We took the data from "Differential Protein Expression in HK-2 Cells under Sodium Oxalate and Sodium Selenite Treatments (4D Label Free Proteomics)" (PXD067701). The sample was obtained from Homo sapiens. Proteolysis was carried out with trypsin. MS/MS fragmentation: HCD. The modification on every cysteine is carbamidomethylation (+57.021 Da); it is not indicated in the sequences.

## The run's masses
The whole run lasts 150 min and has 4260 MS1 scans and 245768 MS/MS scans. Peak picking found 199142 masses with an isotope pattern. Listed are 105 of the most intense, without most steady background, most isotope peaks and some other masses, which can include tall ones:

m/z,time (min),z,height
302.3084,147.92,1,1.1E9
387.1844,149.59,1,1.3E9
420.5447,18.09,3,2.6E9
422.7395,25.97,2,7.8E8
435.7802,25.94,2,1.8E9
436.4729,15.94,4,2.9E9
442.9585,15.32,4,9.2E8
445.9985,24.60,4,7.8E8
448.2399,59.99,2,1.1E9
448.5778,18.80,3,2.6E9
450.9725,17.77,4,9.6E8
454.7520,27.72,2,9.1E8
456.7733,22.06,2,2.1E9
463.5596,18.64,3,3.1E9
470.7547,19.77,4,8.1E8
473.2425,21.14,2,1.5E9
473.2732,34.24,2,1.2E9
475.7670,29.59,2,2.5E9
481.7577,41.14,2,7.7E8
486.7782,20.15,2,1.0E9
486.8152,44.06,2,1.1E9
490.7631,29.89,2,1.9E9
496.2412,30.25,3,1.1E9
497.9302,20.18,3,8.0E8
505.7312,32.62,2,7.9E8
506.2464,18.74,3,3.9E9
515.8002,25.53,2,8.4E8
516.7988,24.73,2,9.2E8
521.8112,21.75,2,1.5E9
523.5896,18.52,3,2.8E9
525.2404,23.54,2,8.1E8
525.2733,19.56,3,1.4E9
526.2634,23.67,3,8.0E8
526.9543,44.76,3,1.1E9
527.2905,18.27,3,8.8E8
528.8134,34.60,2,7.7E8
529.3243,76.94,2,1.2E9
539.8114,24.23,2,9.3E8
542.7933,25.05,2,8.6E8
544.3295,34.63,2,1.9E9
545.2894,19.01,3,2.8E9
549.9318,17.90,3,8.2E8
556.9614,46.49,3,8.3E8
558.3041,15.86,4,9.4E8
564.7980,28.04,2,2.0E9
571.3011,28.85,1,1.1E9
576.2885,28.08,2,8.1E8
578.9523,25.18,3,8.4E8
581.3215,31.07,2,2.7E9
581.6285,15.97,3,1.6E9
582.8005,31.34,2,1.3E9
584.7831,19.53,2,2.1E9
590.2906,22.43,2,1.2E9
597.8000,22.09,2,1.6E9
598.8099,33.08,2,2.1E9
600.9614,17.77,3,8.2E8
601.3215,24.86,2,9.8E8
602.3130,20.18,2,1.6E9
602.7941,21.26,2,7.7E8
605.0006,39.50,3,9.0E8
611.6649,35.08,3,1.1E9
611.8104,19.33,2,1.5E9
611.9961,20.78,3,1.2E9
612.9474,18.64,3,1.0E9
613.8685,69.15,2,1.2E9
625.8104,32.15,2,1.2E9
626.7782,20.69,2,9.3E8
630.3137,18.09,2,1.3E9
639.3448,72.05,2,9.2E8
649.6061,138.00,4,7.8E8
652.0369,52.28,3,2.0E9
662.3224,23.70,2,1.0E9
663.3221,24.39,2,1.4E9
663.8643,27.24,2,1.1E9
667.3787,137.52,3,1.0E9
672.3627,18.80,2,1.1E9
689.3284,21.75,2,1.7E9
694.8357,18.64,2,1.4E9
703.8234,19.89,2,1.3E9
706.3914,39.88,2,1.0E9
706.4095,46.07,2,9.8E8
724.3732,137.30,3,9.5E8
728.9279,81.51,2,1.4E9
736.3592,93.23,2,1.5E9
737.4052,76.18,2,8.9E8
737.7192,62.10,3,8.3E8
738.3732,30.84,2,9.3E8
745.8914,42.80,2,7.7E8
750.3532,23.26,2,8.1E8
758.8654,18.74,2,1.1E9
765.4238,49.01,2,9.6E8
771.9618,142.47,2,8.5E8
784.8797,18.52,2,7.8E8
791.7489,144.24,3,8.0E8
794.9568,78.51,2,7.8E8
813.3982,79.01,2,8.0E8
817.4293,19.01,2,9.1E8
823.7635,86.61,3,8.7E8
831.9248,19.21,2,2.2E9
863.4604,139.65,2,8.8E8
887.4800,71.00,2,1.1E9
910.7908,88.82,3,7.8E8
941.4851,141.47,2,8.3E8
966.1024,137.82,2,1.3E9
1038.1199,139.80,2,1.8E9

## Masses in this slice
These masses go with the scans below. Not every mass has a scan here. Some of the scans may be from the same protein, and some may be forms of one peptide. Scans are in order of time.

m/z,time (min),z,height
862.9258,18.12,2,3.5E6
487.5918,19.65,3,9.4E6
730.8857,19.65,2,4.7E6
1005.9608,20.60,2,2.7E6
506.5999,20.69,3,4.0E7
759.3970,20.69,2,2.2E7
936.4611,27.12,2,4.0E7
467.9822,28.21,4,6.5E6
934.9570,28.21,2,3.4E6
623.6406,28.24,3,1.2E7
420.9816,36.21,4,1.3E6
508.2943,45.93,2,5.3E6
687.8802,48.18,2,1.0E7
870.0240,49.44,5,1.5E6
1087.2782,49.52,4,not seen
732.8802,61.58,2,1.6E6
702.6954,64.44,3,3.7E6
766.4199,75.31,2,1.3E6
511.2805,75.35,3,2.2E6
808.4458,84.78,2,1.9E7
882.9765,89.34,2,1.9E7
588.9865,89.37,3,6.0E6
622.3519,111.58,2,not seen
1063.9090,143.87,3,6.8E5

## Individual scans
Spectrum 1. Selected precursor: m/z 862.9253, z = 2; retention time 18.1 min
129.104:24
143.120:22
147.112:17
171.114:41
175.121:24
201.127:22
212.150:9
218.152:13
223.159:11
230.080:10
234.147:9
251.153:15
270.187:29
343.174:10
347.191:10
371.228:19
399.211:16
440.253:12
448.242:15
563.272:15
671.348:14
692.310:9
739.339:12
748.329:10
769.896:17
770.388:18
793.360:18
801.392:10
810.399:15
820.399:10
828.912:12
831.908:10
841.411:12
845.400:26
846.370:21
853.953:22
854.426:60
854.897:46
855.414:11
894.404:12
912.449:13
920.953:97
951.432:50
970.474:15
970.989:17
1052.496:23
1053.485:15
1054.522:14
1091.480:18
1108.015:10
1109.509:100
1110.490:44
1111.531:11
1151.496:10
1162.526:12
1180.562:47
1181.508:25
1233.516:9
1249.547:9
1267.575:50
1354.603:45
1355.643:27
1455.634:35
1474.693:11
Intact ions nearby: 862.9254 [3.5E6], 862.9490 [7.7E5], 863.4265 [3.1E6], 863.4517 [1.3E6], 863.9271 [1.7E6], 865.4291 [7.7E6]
Match: GIVTSSAGTGTTEDTEAK (0.99)
Protein: SAP domain-containing ribonucleoprotein (SARNP, P82979)
Fragment assignments:
- y11, 1109.509
- y9, 951.432
- y13, 1267.575
- y14, 1354.603
- b2, 171.114
- y15, 1455.634
- y1-H2O, 129.104
- a2, 143.120
- b4, 371.228
- y11-H2O, 1091.480
- y7, 793.360
- y1, 147.112
- y5, 563.272
- y4, 448.242
- y2, 218.152
- y12-H2O, 1162.526
- b5-H2O, 440.253
- y8, 894.404
- y3, 347.191
- y6, 692.310
- y13-H2O, 1249.547

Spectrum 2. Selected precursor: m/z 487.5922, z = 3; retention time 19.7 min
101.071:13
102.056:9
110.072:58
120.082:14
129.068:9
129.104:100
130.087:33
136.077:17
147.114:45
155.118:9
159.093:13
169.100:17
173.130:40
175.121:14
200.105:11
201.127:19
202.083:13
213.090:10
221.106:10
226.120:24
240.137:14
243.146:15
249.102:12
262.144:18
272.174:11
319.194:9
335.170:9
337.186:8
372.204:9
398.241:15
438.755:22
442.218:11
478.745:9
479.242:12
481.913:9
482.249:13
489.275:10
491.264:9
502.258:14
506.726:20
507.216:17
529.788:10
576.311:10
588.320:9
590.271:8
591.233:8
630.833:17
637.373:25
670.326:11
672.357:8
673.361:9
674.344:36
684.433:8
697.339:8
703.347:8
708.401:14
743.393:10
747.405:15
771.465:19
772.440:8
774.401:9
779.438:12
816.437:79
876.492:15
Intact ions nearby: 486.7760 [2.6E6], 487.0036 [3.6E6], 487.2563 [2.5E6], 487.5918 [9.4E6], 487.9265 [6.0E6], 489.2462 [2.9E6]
Match: LSSDNKPMVNLDK (0.99)
Protein: SAP domain-containing ribonucleoprotein (SARNP, P82979)
Fragment assignments:
- y1-H2O, 129.104
- y7, 816.437
- y1, 147.114
- a2, 173.130
- y12 2+, 674.344
- y1-NH3, 130.087
- b2, 201.127
- y2, 262.144
- y11 2+, 630.833
- parent-NH3 3+ iso1, 482.249
- int. PMVN, 442.218
- y4, 489.275
- parent-NH3 3+, 481.913

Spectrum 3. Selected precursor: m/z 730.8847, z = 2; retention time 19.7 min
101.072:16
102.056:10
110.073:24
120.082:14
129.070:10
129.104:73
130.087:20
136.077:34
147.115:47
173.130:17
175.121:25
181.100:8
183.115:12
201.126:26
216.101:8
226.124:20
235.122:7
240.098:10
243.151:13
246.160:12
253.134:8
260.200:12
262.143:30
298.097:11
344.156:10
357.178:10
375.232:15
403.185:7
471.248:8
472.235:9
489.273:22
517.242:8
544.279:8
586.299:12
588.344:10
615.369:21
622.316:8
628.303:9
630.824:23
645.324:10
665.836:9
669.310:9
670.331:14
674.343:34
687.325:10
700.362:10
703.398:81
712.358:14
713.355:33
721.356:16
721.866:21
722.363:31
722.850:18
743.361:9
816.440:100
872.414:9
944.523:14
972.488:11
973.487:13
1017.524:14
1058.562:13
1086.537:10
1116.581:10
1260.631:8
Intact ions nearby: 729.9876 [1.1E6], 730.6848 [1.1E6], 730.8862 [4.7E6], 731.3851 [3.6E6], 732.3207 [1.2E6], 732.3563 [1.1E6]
Same neutral mass as scan 2, at another charge and at about the same time. The peaks in common include that scan's b2, y1, y2, y4, y7, y11 2+ and y12 2+.
Match: LSSDNKPMVNLDK (0.99)
Protein: SAP domain-containing ribonucleoprotein (SARNP, P82979)
Fragment assignments:
- y7, 816.440
- y1-H2O, 129.104
- y1, 147.115
- y12 2+, 674.343
- parent-NH3 2+, 722.363
- y2, 262.143
- b2, 201.126
- y11 2+, 630.824
- y4, 489.273
- parent-H2O 2+, 721.866
- y1-NH3, 130.087
- a2, 173.130
- y3, 375.232
- int. PMVNLD, 670.331
- y8, 944.523
- y9, 1058.562
- b9 iso1, 973.487
- b2-H2O, 183.115
- b9, 972.488
- y5, 588.344
- b6, 645.324
- b10, 1086.537
- y12-NH3 2+, 665.836
- b6-NH3, 628.303
- y11-NH3 2+, 622.316
- y11, 1260.631
- b4, 403.185

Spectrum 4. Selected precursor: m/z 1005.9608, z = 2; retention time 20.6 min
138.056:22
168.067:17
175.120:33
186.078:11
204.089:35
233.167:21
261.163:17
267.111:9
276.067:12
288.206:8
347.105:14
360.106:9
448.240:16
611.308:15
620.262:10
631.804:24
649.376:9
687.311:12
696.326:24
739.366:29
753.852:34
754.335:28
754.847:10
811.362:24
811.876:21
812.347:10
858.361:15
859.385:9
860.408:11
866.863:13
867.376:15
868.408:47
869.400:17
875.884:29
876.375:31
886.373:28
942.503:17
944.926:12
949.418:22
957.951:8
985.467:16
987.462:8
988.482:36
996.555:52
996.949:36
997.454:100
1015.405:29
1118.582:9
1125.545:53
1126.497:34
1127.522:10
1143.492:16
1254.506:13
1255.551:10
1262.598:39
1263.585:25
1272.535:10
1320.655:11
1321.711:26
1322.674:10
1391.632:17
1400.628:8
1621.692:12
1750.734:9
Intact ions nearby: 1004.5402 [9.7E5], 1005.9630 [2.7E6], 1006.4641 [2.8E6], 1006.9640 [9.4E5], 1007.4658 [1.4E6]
Match: LFEDDEHEKEQYCIR (0.99)
Protein: PALM2-AKAP2 fusion protein (PALM2AKAP2, Q9Y2D5)
Fragment assignments:
- parent-NH3 2+, 997.454
- y8, 1125.545
- y6, 868.408
- y9, 1262.598
- parent-H2O 2+, 996.949
- b9-NH3, 1126.497
- y11 2+, 753.852
- y1, 175.120
- y13 2+, 875.884
- y5, 739.366
- b8, 1015.405
- b7, 886.373
- y12 2+, 811.362
- y9 2+, 631.804
- y10 2+, 696.326
- y14 2+, 949.418
- a2, 233.167
- b2, 261.163
- y10, 1391.632
- b9, 1143.492
- y3, 448.240
- y4, 611.308
- y13-NH3 2+, 867.376
- y13-H2O 2+, 866.863
- b10-H2O, 1254.506
- y10-H2O 2+, 687.311
- y12, 1621.692
- b10, 1272.535
- b5, 620.262
- y13, 1750.734
- int. EDD, 360.106
- int. EH, 267.111
- b11, 1400.628
- y2, 288.206

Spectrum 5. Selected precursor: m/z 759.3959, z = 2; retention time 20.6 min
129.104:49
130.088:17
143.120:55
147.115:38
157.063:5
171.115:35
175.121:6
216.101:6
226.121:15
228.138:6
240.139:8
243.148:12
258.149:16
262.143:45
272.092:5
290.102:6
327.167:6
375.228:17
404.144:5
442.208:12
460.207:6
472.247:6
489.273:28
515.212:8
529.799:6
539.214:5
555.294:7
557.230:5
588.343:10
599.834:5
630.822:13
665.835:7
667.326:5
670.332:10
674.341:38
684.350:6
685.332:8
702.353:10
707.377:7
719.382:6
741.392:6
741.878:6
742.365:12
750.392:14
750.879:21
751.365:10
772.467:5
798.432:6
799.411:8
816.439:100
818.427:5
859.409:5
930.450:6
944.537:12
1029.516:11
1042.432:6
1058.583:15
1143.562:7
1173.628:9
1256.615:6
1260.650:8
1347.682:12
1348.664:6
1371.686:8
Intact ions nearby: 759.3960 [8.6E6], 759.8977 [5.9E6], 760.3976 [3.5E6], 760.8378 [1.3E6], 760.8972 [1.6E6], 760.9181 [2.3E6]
Relative to scan 3, the neutral mass is about 57.02 Da heavier. The peaks in common include that scan's y4, y5, y7, y8, y9, y11, y11 2+ and y12 2+. Shifted by that mass: scan 3's b2 to 258.149 (b3 here), b4 to 460.207 (b5 here), b6 to 702.353 (b7 here), b9 to 1029.516 (b10 here), b10 to 1143.562 (b11 here).
Match: GLSSDNKPMVNLDK (0.99)
Protein: SAP domain-containing ribonucleoprotein (SARNP, P82979)
Fragment assignments:
- y7, 816.439
- a2, 143.120
- y1-H2O, 129.104
- y2, 262.143
- y1, 147.115
- y12 2+, 674.341
- b2, 171.115
- y4, 489.273
- parent-NH3 2+, 750.879
- y1-NH3, 130.088
- y3, 375.228
- b3, 258.149
- y9, 1058.583
- parent-H2O 2+, 750.392
- y11 2+, 630.822
- y12, 1347.682
- int. NK, 243.148
- y8, 944.537
- b10, 1029.516
- y5, 588.343
- int. PMVNLD, 670.332
- b7, 702.353
- b13, 1371.686
- b7-NH3, 685.332
- y7-NH3, 799.411
- b3-H2O, 240.139
- y11, 1260.650
- b11, 1143.562
- y12-NH3 2+, 665.835
- y4-NH3, 472.247
- b9, 930.450
- y9 2+, 529.799
- y7-H2O, 798.432
- int. SSD, 290.102
- b5, 460.207
- int. NL, 228.138
- b4-H2O, 327.167
- y6, 719.382
- int. SSDN, 404.144
- b6-NH3, 557.230
- int. SSD-H2O, 272.092

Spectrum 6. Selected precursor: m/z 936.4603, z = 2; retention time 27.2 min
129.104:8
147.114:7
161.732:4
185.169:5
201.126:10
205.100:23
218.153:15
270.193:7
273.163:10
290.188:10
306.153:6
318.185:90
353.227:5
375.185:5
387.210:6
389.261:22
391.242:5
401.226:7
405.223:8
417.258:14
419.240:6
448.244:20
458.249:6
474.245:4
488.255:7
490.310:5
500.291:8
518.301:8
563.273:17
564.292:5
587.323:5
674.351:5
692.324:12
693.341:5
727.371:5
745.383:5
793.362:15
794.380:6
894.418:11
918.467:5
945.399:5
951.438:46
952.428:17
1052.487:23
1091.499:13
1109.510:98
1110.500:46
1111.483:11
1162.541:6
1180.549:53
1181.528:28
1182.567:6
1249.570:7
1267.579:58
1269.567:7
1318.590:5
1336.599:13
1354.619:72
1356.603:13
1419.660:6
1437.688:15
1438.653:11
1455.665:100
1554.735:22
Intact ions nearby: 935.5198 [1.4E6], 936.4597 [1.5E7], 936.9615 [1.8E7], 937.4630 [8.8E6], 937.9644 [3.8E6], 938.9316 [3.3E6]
Relative to scan 1, the neutral mass is about 147.07 Da heavier. Recurring here: that scan's y6, y7, y8, y9, y11, y13, y14 and y15. Moved by the same mass: scan 1's b2 to 318.185 (b3 here), b4 to 518.301 (b5 here).
Match: FGIVTSSAGTGTTEDTEAK (0.99)
Protein: SAP domain-containing ribonucleoprotein (SARNP, P82979)
Fragment assignments:
- y15, 1455.665
- y11, 1109.510
- b3, 318.185
- y14, 1354.619
- y13, 1267.579
- y12, 1180.549
- y9, 951.438
- y10, 1052.487
- b2, 205.100
- a4, 389.261
- y16, 1554.735
- y4, 448.244
- y5, 563.273
- y7, 793.362
- y2, 218.153
- b4, 417.258
- y11-H2O, 1091.499
- y14-H2O, 1336.599
- y6, 692.324
- y8, 894.418
- y15-NH3, 1438.653
- y2-NH3, 201.126
- a3, 290.188
- y1-H2O, 129.104
- b5-H2O, 500.291
- b5, 518.301
- y13-H2O, 1249.570
- y1, 147.114
- y12-H2O, 1162.541
- a5, 490.310
- b7-H2O, 674.351
- b6-H2O, 587.323

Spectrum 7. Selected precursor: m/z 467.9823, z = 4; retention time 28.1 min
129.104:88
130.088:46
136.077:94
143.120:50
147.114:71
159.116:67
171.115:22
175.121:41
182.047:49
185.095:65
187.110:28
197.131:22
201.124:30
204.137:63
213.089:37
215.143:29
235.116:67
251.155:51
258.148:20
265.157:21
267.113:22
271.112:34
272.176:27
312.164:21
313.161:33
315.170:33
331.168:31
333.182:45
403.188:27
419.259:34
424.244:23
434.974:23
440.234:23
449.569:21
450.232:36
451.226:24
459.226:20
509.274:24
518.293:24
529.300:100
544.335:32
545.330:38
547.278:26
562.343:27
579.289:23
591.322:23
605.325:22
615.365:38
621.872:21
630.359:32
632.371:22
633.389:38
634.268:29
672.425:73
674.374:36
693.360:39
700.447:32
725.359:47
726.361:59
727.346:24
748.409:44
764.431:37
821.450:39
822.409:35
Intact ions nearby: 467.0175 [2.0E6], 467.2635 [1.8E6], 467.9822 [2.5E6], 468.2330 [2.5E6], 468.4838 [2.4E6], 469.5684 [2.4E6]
Match: DPYEHEALFHTPVEGK (0.85); or other (0.15)
Protein: GrpE protein homolog 1, mitochondrial (GRPEL1, Q9HAV7)
Fragment assignments:
- y5, 529.300
- Y immonium, 136.077
- y1-H2O, 129.104
- y1, 147.114
- a2, 185.095
- y2, 204.137
- y1-NH3, 130.088
- y3, 333.182
- b2, 213.089
- y3-H2O, 315.170
- y6, 630.359
- y2-NH3, 187.110
- y11-H2O 2+, 605.325
- y5 2+, 265.157

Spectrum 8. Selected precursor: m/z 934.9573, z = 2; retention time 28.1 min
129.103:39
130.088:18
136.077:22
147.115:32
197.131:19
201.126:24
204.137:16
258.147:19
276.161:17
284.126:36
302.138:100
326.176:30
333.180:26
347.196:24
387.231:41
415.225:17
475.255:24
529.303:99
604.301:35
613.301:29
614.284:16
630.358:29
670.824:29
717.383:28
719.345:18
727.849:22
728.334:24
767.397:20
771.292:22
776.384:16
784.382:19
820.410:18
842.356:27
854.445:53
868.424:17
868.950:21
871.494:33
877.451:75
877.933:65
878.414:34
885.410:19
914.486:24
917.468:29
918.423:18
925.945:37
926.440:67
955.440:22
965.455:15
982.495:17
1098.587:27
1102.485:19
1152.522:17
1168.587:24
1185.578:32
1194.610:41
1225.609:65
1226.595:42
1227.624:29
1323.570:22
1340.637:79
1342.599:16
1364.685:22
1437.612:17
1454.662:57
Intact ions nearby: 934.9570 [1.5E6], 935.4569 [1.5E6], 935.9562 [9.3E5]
The same neutral mass as scan 7, at another charge and at about the same time. Recurring here: scan 7's y1, y2, y3 and y5.
Match: DPYEHEALFHTPVEGK (0.99)
Protein: GrpE protein homolog 1, mitochondrial (GRPEL1, Q9HAV7)
Fragment assignments:
- y5, 529.303
- parent-NH3 2+, 926.440
- y1-H2O, 129.103
- parent-H2O 2+, 925.945
- y1, 147.115
- y11, 1227.624
- y10, 1098.587
- y3, 333.180
- y8, 914.486
- y12, 1364.685
- Y immonium, 136.077
- b6, 771.292
- y7, 767.397
- b9, 1102.485
- y1-NH3, 130.088
- y15-H2O 2+, 868.424
- y4-NH3, 415.225
- y2, 204.137

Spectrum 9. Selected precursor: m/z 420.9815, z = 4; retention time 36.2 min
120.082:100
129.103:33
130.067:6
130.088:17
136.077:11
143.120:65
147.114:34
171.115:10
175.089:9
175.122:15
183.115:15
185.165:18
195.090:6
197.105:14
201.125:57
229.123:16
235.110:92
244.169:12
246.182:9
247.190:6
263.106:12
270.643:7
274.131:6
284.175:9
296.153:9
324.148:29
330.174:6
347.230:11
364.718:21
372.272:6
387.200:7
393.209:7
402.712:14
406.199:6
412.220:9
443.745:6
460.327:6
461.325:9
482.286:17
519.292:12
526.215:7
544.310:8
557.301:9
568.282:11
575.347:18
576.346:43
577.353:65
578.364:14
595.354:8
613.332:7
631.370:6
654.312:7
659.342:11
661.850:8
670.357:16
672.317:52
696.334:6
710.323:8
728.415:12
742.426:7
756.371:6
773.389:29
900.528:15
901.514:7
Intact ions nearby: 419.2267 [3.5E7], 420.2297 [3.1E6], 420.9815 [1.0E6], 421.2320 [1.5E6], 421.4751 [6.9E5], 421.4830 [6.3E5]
Match: IDLNSTHGTFLGHIR (0.85); or other (0.15)
Protein: Nuclear inhibitor of protein phosphatase 1 (PPP1R8, Q12972)
Fragment assignments:
- F immonium, 120.082
- a2, 201.125
- y4, 482.286
- b2, 229.123
- y12 2+, 670.357
- y1, 175.122
- y8, 900.528
- y9 2+, 519.292
- y12-NH3 2+, 661.850
- y11 2+, 613.332
- y6, 742.426

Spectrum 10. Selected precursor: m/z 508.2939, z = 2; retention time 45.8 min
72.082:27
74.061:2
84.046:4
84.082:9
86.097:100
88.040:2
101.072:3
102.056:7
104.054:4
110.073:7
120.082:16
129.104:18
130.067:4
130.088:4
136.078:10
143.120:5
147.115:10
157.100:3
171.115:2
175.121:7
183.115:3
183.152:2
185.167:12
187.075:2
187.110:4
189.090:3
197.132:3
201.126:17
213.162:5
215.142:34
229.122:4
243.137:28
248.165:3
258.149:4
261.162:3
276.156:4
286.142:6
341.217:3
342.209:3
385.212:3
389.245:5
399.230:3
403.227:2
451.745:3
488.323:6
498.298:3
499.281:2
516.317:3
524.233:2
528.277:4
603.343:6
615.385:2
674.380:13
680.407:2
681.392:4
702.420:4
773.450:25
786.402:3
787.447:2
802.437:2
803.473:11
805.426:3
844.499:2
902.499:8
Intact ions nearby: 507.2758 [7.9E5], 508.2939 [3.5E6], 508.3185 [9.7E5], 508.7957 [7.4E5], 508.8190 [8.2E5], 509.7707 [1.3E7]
Match: LEVADVLEK (0.99)
Protein: GrpE protein homolog 1, mitochondrial (GRPEL1, Q9HAV7)
Fragment assignments:
- L/I immonium, 86.097
- a2, 215.142
- b2, 243.137
- V immonium, 72.082
- y7, 773.450
- y1-H2O, 129.104
- int. EV-CO, 201.126
- y6, 674.380
- int. VL-CO, 185.167
- y1, 147.115
- K-NH3 immonium, 84.082
- y8, 902.499
- E immonium, 102.056
- int. VAD, 286.142
- y5, 603.343
- int. VL, 213.162
- y3, 389.245
- int. VA-CO, 143.120
- y2, 276.156
- y1-NH3, 130.088
- b5, 528.277
- E-H2O immonium, 84.046
- int. EV, 229.122
- y2-H2O, 258.149
- int. VADV, 385.212
- int. ADVL, 399.230
- b3, 342.209
- D immonium, 88.040
- int. VA, 171.115
- int. AD, 187.075

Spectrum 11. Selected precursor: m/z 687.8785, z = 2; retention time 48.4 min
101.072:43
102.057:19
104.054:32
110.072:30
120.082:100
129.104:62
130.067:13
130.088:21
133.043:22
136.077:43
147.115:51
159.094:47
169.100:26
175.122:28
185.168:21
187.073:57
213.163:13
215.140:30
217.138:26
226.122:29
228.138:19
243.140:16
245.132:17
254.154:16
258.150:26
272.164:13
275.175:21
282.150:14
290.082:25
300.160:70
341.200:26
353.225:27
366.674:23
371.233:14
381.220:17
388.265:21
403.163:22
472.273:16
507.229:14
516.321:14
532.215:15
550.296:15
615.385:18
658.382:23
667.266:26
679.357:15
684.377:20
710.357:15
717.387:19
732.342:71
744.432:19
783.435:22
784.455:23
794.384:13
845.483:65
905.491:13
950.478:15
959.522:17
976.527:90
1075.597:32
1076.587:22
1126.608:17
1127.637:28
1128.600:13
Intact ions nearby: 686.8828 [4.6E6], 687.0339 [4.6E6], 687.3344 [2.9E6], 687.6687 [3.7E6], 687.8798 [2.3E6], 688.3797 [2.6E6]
Match: EGLVMTEVQIQK (0.99)
Protein: GrpE protein homolog 1, mitochondrial (GRPEL1, Q9HAV7)
Fragment assignments:
- y8, 976.527
- b3, 300.160
- y7, 845.483
- y1-H2O, 129.104
- b2, 187.073
- y1, 147.115
- Q immonium, 101.072
- y9, 1075.597
- M immonium, 104.054
- y2-NH3, 258.150
- y1-NH3, 130.088
- y3, 388.265
- y2, 275.175
- a1, 102.057
- y6, 744.432
- y5, 615.385
- b4-H2O, 381.220
- parent-NH3 2+, 679.357
- b3-H2O, 282.150
- y4, 516.321
- y3-NH3, 371.233
- a3, 272.164

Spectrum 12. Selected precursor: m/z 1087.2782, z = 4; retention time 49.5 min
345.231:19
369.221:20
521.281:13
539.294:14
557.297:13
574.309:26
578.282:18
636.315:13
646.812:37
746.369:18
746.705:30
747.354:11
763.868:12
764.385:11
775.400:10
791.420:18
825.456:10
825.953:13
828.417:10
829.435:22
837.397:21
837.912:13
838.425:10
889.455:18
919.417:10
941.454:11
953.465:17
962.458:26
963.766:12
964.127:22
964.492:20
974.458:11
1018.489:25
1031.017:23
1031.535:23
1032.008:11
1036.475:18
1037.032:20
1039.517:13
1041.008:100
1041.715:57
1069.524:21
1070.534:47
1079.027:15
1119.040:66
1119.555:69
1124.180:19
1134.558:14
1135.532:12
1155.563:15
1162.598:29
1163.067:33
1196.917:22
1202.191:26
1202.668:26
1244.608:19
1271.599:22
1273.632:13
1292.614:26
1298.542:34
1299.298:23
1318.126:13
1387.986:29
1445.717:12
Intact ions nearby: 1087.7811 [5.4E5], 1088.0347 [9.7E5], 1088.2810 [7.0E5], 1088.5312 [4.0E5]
Match: SVPGITSTPHPMDHPSAFYSPPHNGLLTDHHESLDNDVAR (0.60); or other (0.40)
Protein: PALM2-AKAP2 fusion protein (PALM2AKAP2, Q9Y2D5), if the peptide is right
Fragment assignments:
- y20 2+, 1119.040
- y19 2+, 1070.534
- y11 2+, 646.812
- y20 3+ iso1, 746.705
- y11, 1292.614
- y5, 574.309
- y9, 1018.489
- y3, 345.231
- y20 3+, 746.369
- y8, 889.455
- y10 2+, 578.282
- y17 2+, 953.465
- y10, 1155.563

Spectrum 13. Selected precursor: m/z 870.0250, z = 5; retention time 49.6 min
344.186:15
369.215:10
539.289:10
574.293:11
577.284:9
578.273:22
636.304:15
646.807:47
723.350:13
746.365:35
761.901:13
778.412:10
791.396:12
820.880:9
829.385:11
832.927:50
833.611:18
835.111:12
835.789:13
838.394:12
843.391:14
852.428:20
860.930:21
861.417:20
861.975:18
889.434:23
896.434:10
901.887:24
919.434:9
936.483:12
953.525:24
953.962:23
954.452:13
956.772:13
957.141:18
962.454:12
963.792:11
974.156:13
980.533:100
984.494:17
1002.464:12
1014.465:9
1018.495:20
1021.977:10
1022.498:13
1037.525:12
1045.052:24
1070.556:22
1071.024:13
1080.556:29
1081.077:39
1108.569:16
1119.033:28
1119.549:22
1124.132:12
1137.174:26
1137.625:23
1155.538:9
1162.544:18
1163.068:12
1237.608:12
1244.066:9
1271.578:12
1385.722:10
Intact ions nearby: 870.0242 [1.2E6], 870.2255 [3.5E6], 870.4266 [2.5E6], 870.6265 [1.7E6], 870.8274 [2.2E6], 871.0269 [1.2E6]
Match: SVPGITSTPHPMDHPSAFYSPPHNGLLTDHHESLDNDVAR (0.90)
Protein: PALM2-AKAP2 fusion protein (PALM2AKAP2, Q9Y2D5)
Fragment assignments:
- y11 2+, 646.807
- y20 3+, 746.365
- y20 2+, 1119.033
- y8, 889.434
- y10 2+, 578.273
- y9, 1018.495
- y21 2+, 1162.544
- y5, 574.293
- y26 3+, 963.792
- int. PGIT, 369.215
- y16 2+, 896.434
- y18 2+, 1021.977
- y22 2+, 1244.066
- y10, 1155.538

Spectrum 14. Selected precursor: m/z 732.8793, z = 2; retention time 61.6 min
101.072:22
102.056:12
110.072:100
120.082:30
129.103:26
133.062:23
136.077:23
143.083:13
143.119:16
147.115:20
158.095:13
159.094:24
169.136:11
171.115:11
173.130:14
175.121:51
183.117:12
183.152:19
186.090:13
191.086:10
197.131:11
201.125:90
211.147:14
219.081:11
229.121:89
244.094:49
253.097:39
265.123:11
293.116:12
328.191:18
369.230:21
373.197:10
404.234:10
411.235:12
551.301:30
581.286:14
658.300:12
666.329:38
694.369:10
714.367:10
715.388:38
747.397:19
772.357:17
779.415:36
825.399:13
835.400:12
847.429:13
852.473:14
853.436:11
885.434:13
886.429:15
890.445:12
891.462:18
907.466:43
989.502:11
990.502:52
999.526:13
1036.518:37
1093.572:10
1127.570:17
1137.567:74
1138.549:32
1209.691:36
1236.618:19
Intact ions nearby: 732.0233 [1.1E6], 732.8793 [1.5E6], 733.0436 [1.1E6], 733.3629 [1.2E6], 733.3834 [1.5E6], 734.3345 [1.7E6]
Match: DIVTEQIDFSAAR (0.99)
Protein: PALM2-AKAP2 fusion protein (PALM2AKAP2, Q9Y2D5)
Fragment assignments:
- a2, 201.125
- b2, 229.121
- y10, 1137.567
- y1, 175.121
- y8, 907.466
- y6, 666.329
- y9, 1036.518
- y7, 779.415
- y5, 551.301
- F immonium, 120.082
- Q immonium, 101.072
- b3, 328.191
- y1-NH3, 158.095
- y8-NH3, 890.445
- E immonium, 102.056
- y4, 404.234

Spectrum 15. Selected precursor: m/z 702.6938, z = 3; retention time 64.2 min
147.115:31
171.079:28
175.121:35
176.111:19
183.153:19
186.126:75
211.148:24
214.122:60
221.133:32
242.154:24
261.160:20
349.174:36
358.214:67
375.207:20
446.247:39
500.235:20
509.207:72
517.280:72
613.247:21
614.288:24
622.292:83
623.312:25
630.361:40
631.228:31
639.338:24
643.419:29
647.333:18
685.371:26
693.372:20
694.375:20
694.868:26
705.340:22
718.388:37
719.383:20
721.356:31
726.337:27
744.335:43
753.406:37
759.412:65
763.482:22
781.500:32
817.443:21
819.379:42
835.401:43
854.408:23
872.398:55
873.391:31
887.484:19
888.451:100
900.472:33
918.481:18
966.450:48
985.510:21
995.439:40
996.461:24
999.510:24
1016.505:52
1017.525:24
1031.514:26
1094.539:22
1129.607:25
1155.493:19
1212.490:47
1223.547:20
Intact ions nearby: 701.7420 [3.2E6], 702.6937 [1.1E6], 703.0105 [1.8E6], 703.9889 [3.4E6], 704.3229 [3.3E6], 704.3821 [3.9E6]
Match: KLPIVETLGCCNVICSDK (0.90)
Protein: Calcium-transporting ATPase type 2C member 1 (ATP2C1, P98194)
Fragment assignments:
- y5, 622.292
- y4, 509.207
- y10, 1212.490
- y7, 835.401
- y8, 995.439
- y3, 349.174
- y6, 721.356
- y1, 147.115
- b7-H2O, 763.482

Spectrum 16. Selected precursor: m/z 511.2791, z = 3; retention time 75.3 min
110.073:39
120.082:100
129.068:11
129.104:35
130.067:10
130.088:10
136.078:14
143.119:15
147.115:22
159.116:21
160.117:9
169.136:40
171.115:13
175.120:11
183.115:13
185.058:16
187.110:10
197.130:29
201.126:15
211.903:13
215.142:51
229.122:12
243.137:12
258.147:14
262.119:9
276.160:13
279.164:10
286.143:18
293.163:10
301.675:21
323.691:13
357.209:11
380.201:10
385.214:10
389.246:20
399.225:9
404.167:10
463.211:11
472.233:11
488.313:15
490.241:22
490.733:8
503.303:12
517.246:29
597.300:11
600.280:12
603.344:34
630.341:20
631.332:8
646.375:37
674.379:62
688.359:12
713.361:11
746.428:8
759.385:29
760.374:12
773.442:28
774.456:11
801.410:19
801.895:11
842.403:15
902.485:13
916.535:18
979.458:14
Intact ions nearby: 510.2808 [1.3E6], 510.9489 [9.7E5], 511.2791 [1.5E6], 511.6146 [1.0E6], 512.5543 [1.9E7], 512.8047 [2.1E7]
Against scan 10, this peptide measures about 516.24 Da heavier. The peaks in common include that scan's y1, y2, y3, y5, y6, y7 and y8. Moved by the same mass: that scan's b2 to 759.385 (b6 here).
Match: CKDLLEVADVLEK (0.99)
Protein: GrpE protein homolog 1, mitochondrial (GRPEL1, Q9HAV7)
Fragment assignments:
- y6, 674.379
- y1-H2O, 129.104
- y5, 603.344
- b6, 759.385
- b4, 517.246
- y7, 773.442
- y1, 147.115
- b5, 630.341
- y3, 389.246
- int. VAD, 286.143
- y4, 488.313
- y2-H2O, 258.147
- y8, 902.485
- y2, 276.160
- y2-NH3 2+, 130.067
- y1-NH3, 130.088
- int. VADV, 385.214
- y5-H2O 2+, 293.163
- b3, 404.167
- b6 2+, 380.201

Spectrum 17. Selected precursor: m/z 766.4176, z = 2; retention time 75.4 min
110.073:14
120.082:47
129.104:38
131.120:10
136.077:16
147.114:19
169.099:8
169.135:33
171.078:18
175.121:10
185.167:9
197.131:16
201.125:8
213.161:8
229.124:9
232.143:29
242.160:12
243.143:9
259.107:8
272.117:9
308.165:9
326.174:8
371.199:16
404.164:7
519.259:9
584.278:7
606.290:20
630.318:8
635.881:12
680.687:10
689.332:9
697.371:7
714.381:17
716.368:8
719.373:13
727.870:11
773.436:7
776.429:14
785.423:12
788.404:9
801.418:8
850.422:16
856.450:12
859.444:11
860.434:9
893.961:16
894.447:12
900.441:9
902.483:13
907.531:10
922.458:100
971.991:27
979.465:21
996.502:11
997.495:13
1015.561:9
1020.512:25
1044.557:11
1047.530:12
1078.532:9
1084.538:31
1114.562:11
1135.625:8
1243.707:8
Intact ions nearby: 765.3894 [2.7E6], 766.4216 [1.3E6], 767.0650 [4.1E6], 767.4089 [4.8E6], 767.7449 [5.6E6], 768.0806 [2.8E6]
The same neutral mass as scan 16, at another charge and at about the same time. Recurring here: that scan's b3, y1, y7 and y8.
Match: CKDLLEVADVLEK (0.60); or other (0.40)
Protein: GrpE protein homolog 1, mitochondrial (GRPEL1, Q9HAV7), if the peptide is right
Fragment assignments:
- y1, 147.114
- y8, 902.483
- y9, 1015.561
- b5, 630.318
- y7, 773.436
- b3, 404.164

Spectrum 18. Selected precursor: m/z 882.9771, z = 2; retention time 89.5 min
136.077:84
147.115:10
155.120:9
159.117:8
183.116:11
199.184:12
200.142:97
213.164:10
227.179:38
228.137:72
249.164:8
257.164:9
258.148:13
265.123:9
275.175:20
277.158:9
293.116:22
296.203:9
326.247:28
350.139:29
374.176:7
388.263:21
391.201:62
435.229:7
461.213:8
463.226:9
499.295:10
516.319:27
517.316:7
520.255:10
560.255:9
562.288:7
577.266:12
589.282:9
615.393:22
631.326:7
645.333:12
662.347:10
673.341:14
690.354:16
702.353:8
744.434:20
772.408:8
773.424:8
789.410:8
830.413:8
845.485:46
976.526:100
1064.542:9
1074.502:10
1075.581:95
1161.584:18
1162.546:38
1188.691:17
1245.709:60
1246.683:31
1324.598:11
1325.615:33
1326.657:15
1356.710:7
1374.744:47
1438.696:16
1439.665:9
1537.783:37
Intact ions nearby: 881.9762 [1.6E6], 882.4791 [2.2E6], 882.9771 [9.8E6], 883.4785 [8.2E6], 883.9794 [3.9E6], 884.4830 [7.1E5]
Against scan 11, this peptide measures about 390.20 Da heavier. Recurring here: scan 11's y2, y3, y4, y5, y6, y7, y8 and y9. Shifted by that mass: scan 11's b2 to 577.266 (b5 here), b3 to 690.354 (b6 here).
Match: NLYEGLVMTEVQIQK (0.99)
Protein: GrpE protein homolog 1, mitochondrial (GRPEL1, Q9HAV7)
Fragment assignments:
- y8, 976.526
- a2, 200.142
- y9, 1075.581
- Y immonium, 136.077
- b2, 228.137
- b3, 391.201
- y11, 1245.709
- y12, 1374.744
- y7, 845.485
- int. YEG, 350.139
- y4, 516.319
- int. YE, 293.116
- y5, 615.393
- y3, 388.263
- y6, 744.434
- y2, 275.175
- y10, 1188.691
- b6, 690.354
- y2-NH3, 258.148
- b5, 577.266
- b4, 520.255
- y4-NH3, 499.295
- int. LV, 213.164
- y1, 147.115
- int. LYEG, 463.226
- int. YE-CO, 265.123
- int. LY, 277.158
- y2-H2O, 257.164
- int. LY-CO, 249.164
- b7, 789.410
- int. VMTE, 461.213
- b7-NH3, 772.408
- b3-NH3, 374.176

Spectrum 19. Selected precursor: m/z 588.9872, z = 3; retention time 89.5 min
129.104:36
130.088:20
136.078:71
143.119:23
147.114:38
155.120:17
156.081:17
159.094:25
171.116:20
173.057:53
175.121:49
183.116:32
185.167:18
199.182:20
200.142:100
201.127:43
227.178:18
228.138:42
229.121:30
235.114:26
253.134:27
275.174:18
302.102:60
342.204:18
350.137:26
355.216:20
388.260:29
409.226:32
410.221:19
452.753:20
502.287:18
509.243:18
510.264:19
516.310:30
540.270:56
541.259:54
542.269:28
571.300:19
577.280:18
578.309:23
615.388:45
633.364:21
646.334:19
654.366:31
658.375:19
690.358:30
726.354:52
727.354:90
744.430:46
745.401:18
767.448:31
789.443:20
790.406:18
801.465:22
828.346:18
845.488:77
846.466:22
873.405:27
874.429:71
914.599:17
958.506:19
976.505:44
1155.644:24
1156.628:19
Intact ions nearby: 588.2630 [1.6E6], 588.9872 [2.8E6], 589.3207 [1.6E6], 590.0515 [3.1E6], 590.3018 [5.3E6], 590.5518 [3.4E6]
Same neutral mass as scan 18, at another charge and at about the same time. Shared peaks include scan 18's y1, y2, y3, y4, y5, y6, y7 and y8.
Match: NLYEGLVMTEVQIQK (0.99)
Protein: GrpE protein homolog 1, mitochondrial (GRPEL1, Q9HAV7)
Fragment assignments:
- a2, 200.142
- y7, 845.488
- Y immonium, 136.078
- y6, 744.430
- y5, 615.388
- y8, 976.505
- b2, 228.138
- y1, 147.114
- y1-H2O, 129.104
- y4, 516.310
- b6, 690.358
- y3, 388.260
- int. YEG, 350.137
- y1-NH3, 130.088
- y8-H2O, 958.506
- y2, 275.174

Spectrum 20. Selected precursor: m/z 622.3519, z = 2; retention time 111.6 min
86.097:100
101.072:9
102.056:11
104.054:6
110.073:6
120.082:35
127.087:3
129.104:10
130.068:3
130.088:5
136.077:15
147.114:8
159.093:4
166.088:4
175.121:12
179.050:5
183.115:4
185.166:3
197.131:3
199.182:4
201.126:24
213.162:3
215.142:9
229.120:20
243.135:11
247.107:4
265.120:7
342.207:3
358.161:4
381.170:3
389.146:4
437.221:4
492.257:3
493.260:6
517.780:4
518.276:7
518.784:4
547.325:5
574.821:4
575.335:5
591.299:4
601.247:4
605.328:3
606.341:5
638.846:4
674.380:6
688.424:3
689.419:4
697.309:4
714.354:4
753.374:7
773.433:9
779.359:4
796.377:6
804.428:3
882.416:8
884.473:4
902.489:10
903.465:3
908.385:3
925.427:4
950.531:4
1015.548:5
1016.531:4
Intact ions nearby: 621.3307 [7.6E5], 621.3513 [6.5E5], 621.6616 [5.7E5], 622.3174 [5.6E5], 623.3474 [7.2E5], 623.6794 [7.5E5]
Against scan 10, this peptide measures about 228.12 Da heavier. Shared peaks include that scan's y1, y6 and y8.
Match: DLLEVADVLEK (0.99)
Protein: GrpE protein homolog 1, mitochondrial (GRPEL1, Q9HAV7)
Fragment assignments:
- L/I immonium, 86.097
- a2, 201.126
- b2, 229.120
- E immonium, 102.056
- y8, 902.489
- y1-H2O, 129.104
- y1, 147.114
- y6, 674.380
- y1-NH3, 130.088
- y8-H2O, 884.473
- b9-H2O, 950.531
- b3, 342.207

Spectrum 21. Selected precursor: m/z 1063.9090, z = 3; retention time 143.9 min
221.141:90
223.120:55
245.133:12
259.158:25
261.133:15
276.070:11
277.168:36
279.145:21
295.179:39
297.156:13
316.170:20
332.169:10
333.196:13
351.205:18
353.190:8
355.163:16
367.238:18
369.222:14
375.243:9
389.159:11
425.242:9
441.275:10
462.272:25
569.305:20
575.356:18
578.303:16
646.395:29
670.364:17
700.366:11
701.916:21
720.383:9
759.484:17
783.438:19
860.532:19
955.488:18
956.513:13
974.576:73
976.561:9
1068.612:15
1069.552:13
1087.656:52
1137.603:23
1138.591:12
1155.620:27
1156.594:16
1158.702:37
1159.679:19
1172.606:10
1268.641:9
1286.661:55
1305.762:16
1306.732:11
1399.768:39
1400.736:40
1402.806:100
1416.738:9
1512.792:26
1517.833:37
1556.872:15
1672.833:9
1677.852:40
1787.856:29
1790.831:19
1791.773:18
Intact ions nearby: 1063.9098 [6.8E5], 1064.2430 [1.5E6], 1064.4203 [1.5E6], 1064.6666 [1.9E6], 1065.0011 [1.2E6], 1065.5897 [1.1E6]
Match: KGQEQVLGDLSMILCDPFAINTLALSTVR (0.99)
Protein: Negative elongation factor B (NELFB, Q8WX92)
Fragment assignments:
- y13, 1402.806
- y9, 974.576
- b12, 1286.661
- y4-NH3 2+, 223.120
- y10, 1087.656
- y15, 1677.852
- y11, 1158.702
- y14, 1517.833
- y6, 646.395
- b16, 1787.856
- b11, 1155.620
- b14, 1512.792
- y4, 462.272
- b11-H2O, 1137.603
- y13 2+, 701.916
- int. PFA, 316.170
- b11-H2O 2+, 569.305
- b7, 783.438
- y8, 860.532
- b9, 955.488
- y5, 575.356
- b6, 670.364
- y7, 759.484
- b11 2+, 578.303
- y12, 1305.762
- b21-H2O 2+, 1156.594
- b3-NH3, 297.156
- int. MI, 245.133
- b11-NH3, 1138.591
- int. CD, 276.070
- b13 2+, 700.366
- int. LSM, 332.169
- b15, 1672.833
- b12-H2O, 1268.641
- y3, 375.243

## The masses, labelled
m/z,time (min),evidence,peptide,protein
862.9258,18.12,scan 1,GIVTSSAGTGTTEDTEAK,SARNP
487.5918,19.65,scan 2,LSSDNKPMVNLDK,SARNP
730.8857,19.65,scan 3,LSSDNKPMVNLDK,SARNP
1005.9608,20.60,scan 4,LFEDDEHEKEQYCIR,PALM2AKAP2
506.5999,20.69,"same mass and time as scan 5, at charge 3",GLSSDNKPMVNLDK,SARNP
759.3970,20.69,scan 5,GLSSDNKPMVNLDK,SARNP
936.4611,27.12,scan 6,FGIVTSSAGTGTTEDTEAK,SARNP
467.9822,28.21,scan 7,DPYEHEALFHTPVEGK,GRPEL1
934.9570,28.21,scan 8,DPYEHEALFHTPVEGK,GRPEL1
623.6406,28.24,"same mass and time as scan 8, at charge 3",DPYEHEALFHTPVEGK,GRPEL1
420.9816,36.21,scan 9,IDLNSTHGTFLGHIR,PPP1R8
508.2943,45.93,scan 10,LEVADVLEK,GRPEL1
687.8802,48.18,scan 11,EGLVMTEVQIQK,GRPEL1
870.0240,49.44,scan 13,SVPGITSTPHPMDHPSAFYSPPHNGLLTDHHESLDNDVAR,PALM2AKAP2
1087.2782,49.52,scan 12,SVPGITSTPHPMDHPSAFYSPPHNGLLTDHHESLDNDVAR (uncertain),"PALM2AKAP2, if the peptide is right"
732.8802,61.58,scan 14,DIVTEQIDFSAAR,PALM2AKAP2
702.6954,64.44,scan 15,KLPIVETLGCCNVICSDK,ATP2C1
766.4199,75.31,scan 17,CKDLLEVADVLEK (uncertain),"GRPEL1, if the peptide is right"
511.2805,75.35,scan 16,CKDLLEVADVLEK,GRPEL1
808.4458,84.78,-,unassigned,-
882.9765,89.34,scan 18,NLYEGLVMTEVQIQK,GRPEL1
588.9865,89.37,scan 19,NLYEGLVMTEVQIQK,GRPEL1
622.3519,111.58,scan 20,DLLEVADVLEK,GRPEL1
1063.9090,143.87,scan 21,KGQEQVLGDLSMILCDPFAINTLALSTVR,NELFB

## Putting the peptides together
- Scans 1, 2, 3, 5 and 6: 4 peptides of SAP domain-containing ribonucleoprotein (SARNP, P82979). These scans cover residues 136-149 and 181-199 of its 210 residues.
- Scans 4, 13 and 14: 3 peptides of PALM2-AKAP2 fusion protein (PALM2AKAP2, Q9Y2D5). These scans cover residues 243-282, 424-438 and 546-558 of its 1103 residues. Scan 12 may belong here too.
- Scans 7, 8, 10, 11, 16, 18, 19 and 20: 6 peptides of GrpE protein homolog 1, mitochondrial (GRPEL1, Q9HAV7). These scans cover residues 108-120, 139-153 and 171-186 of its 217 residues. Scan 17 may belong here too.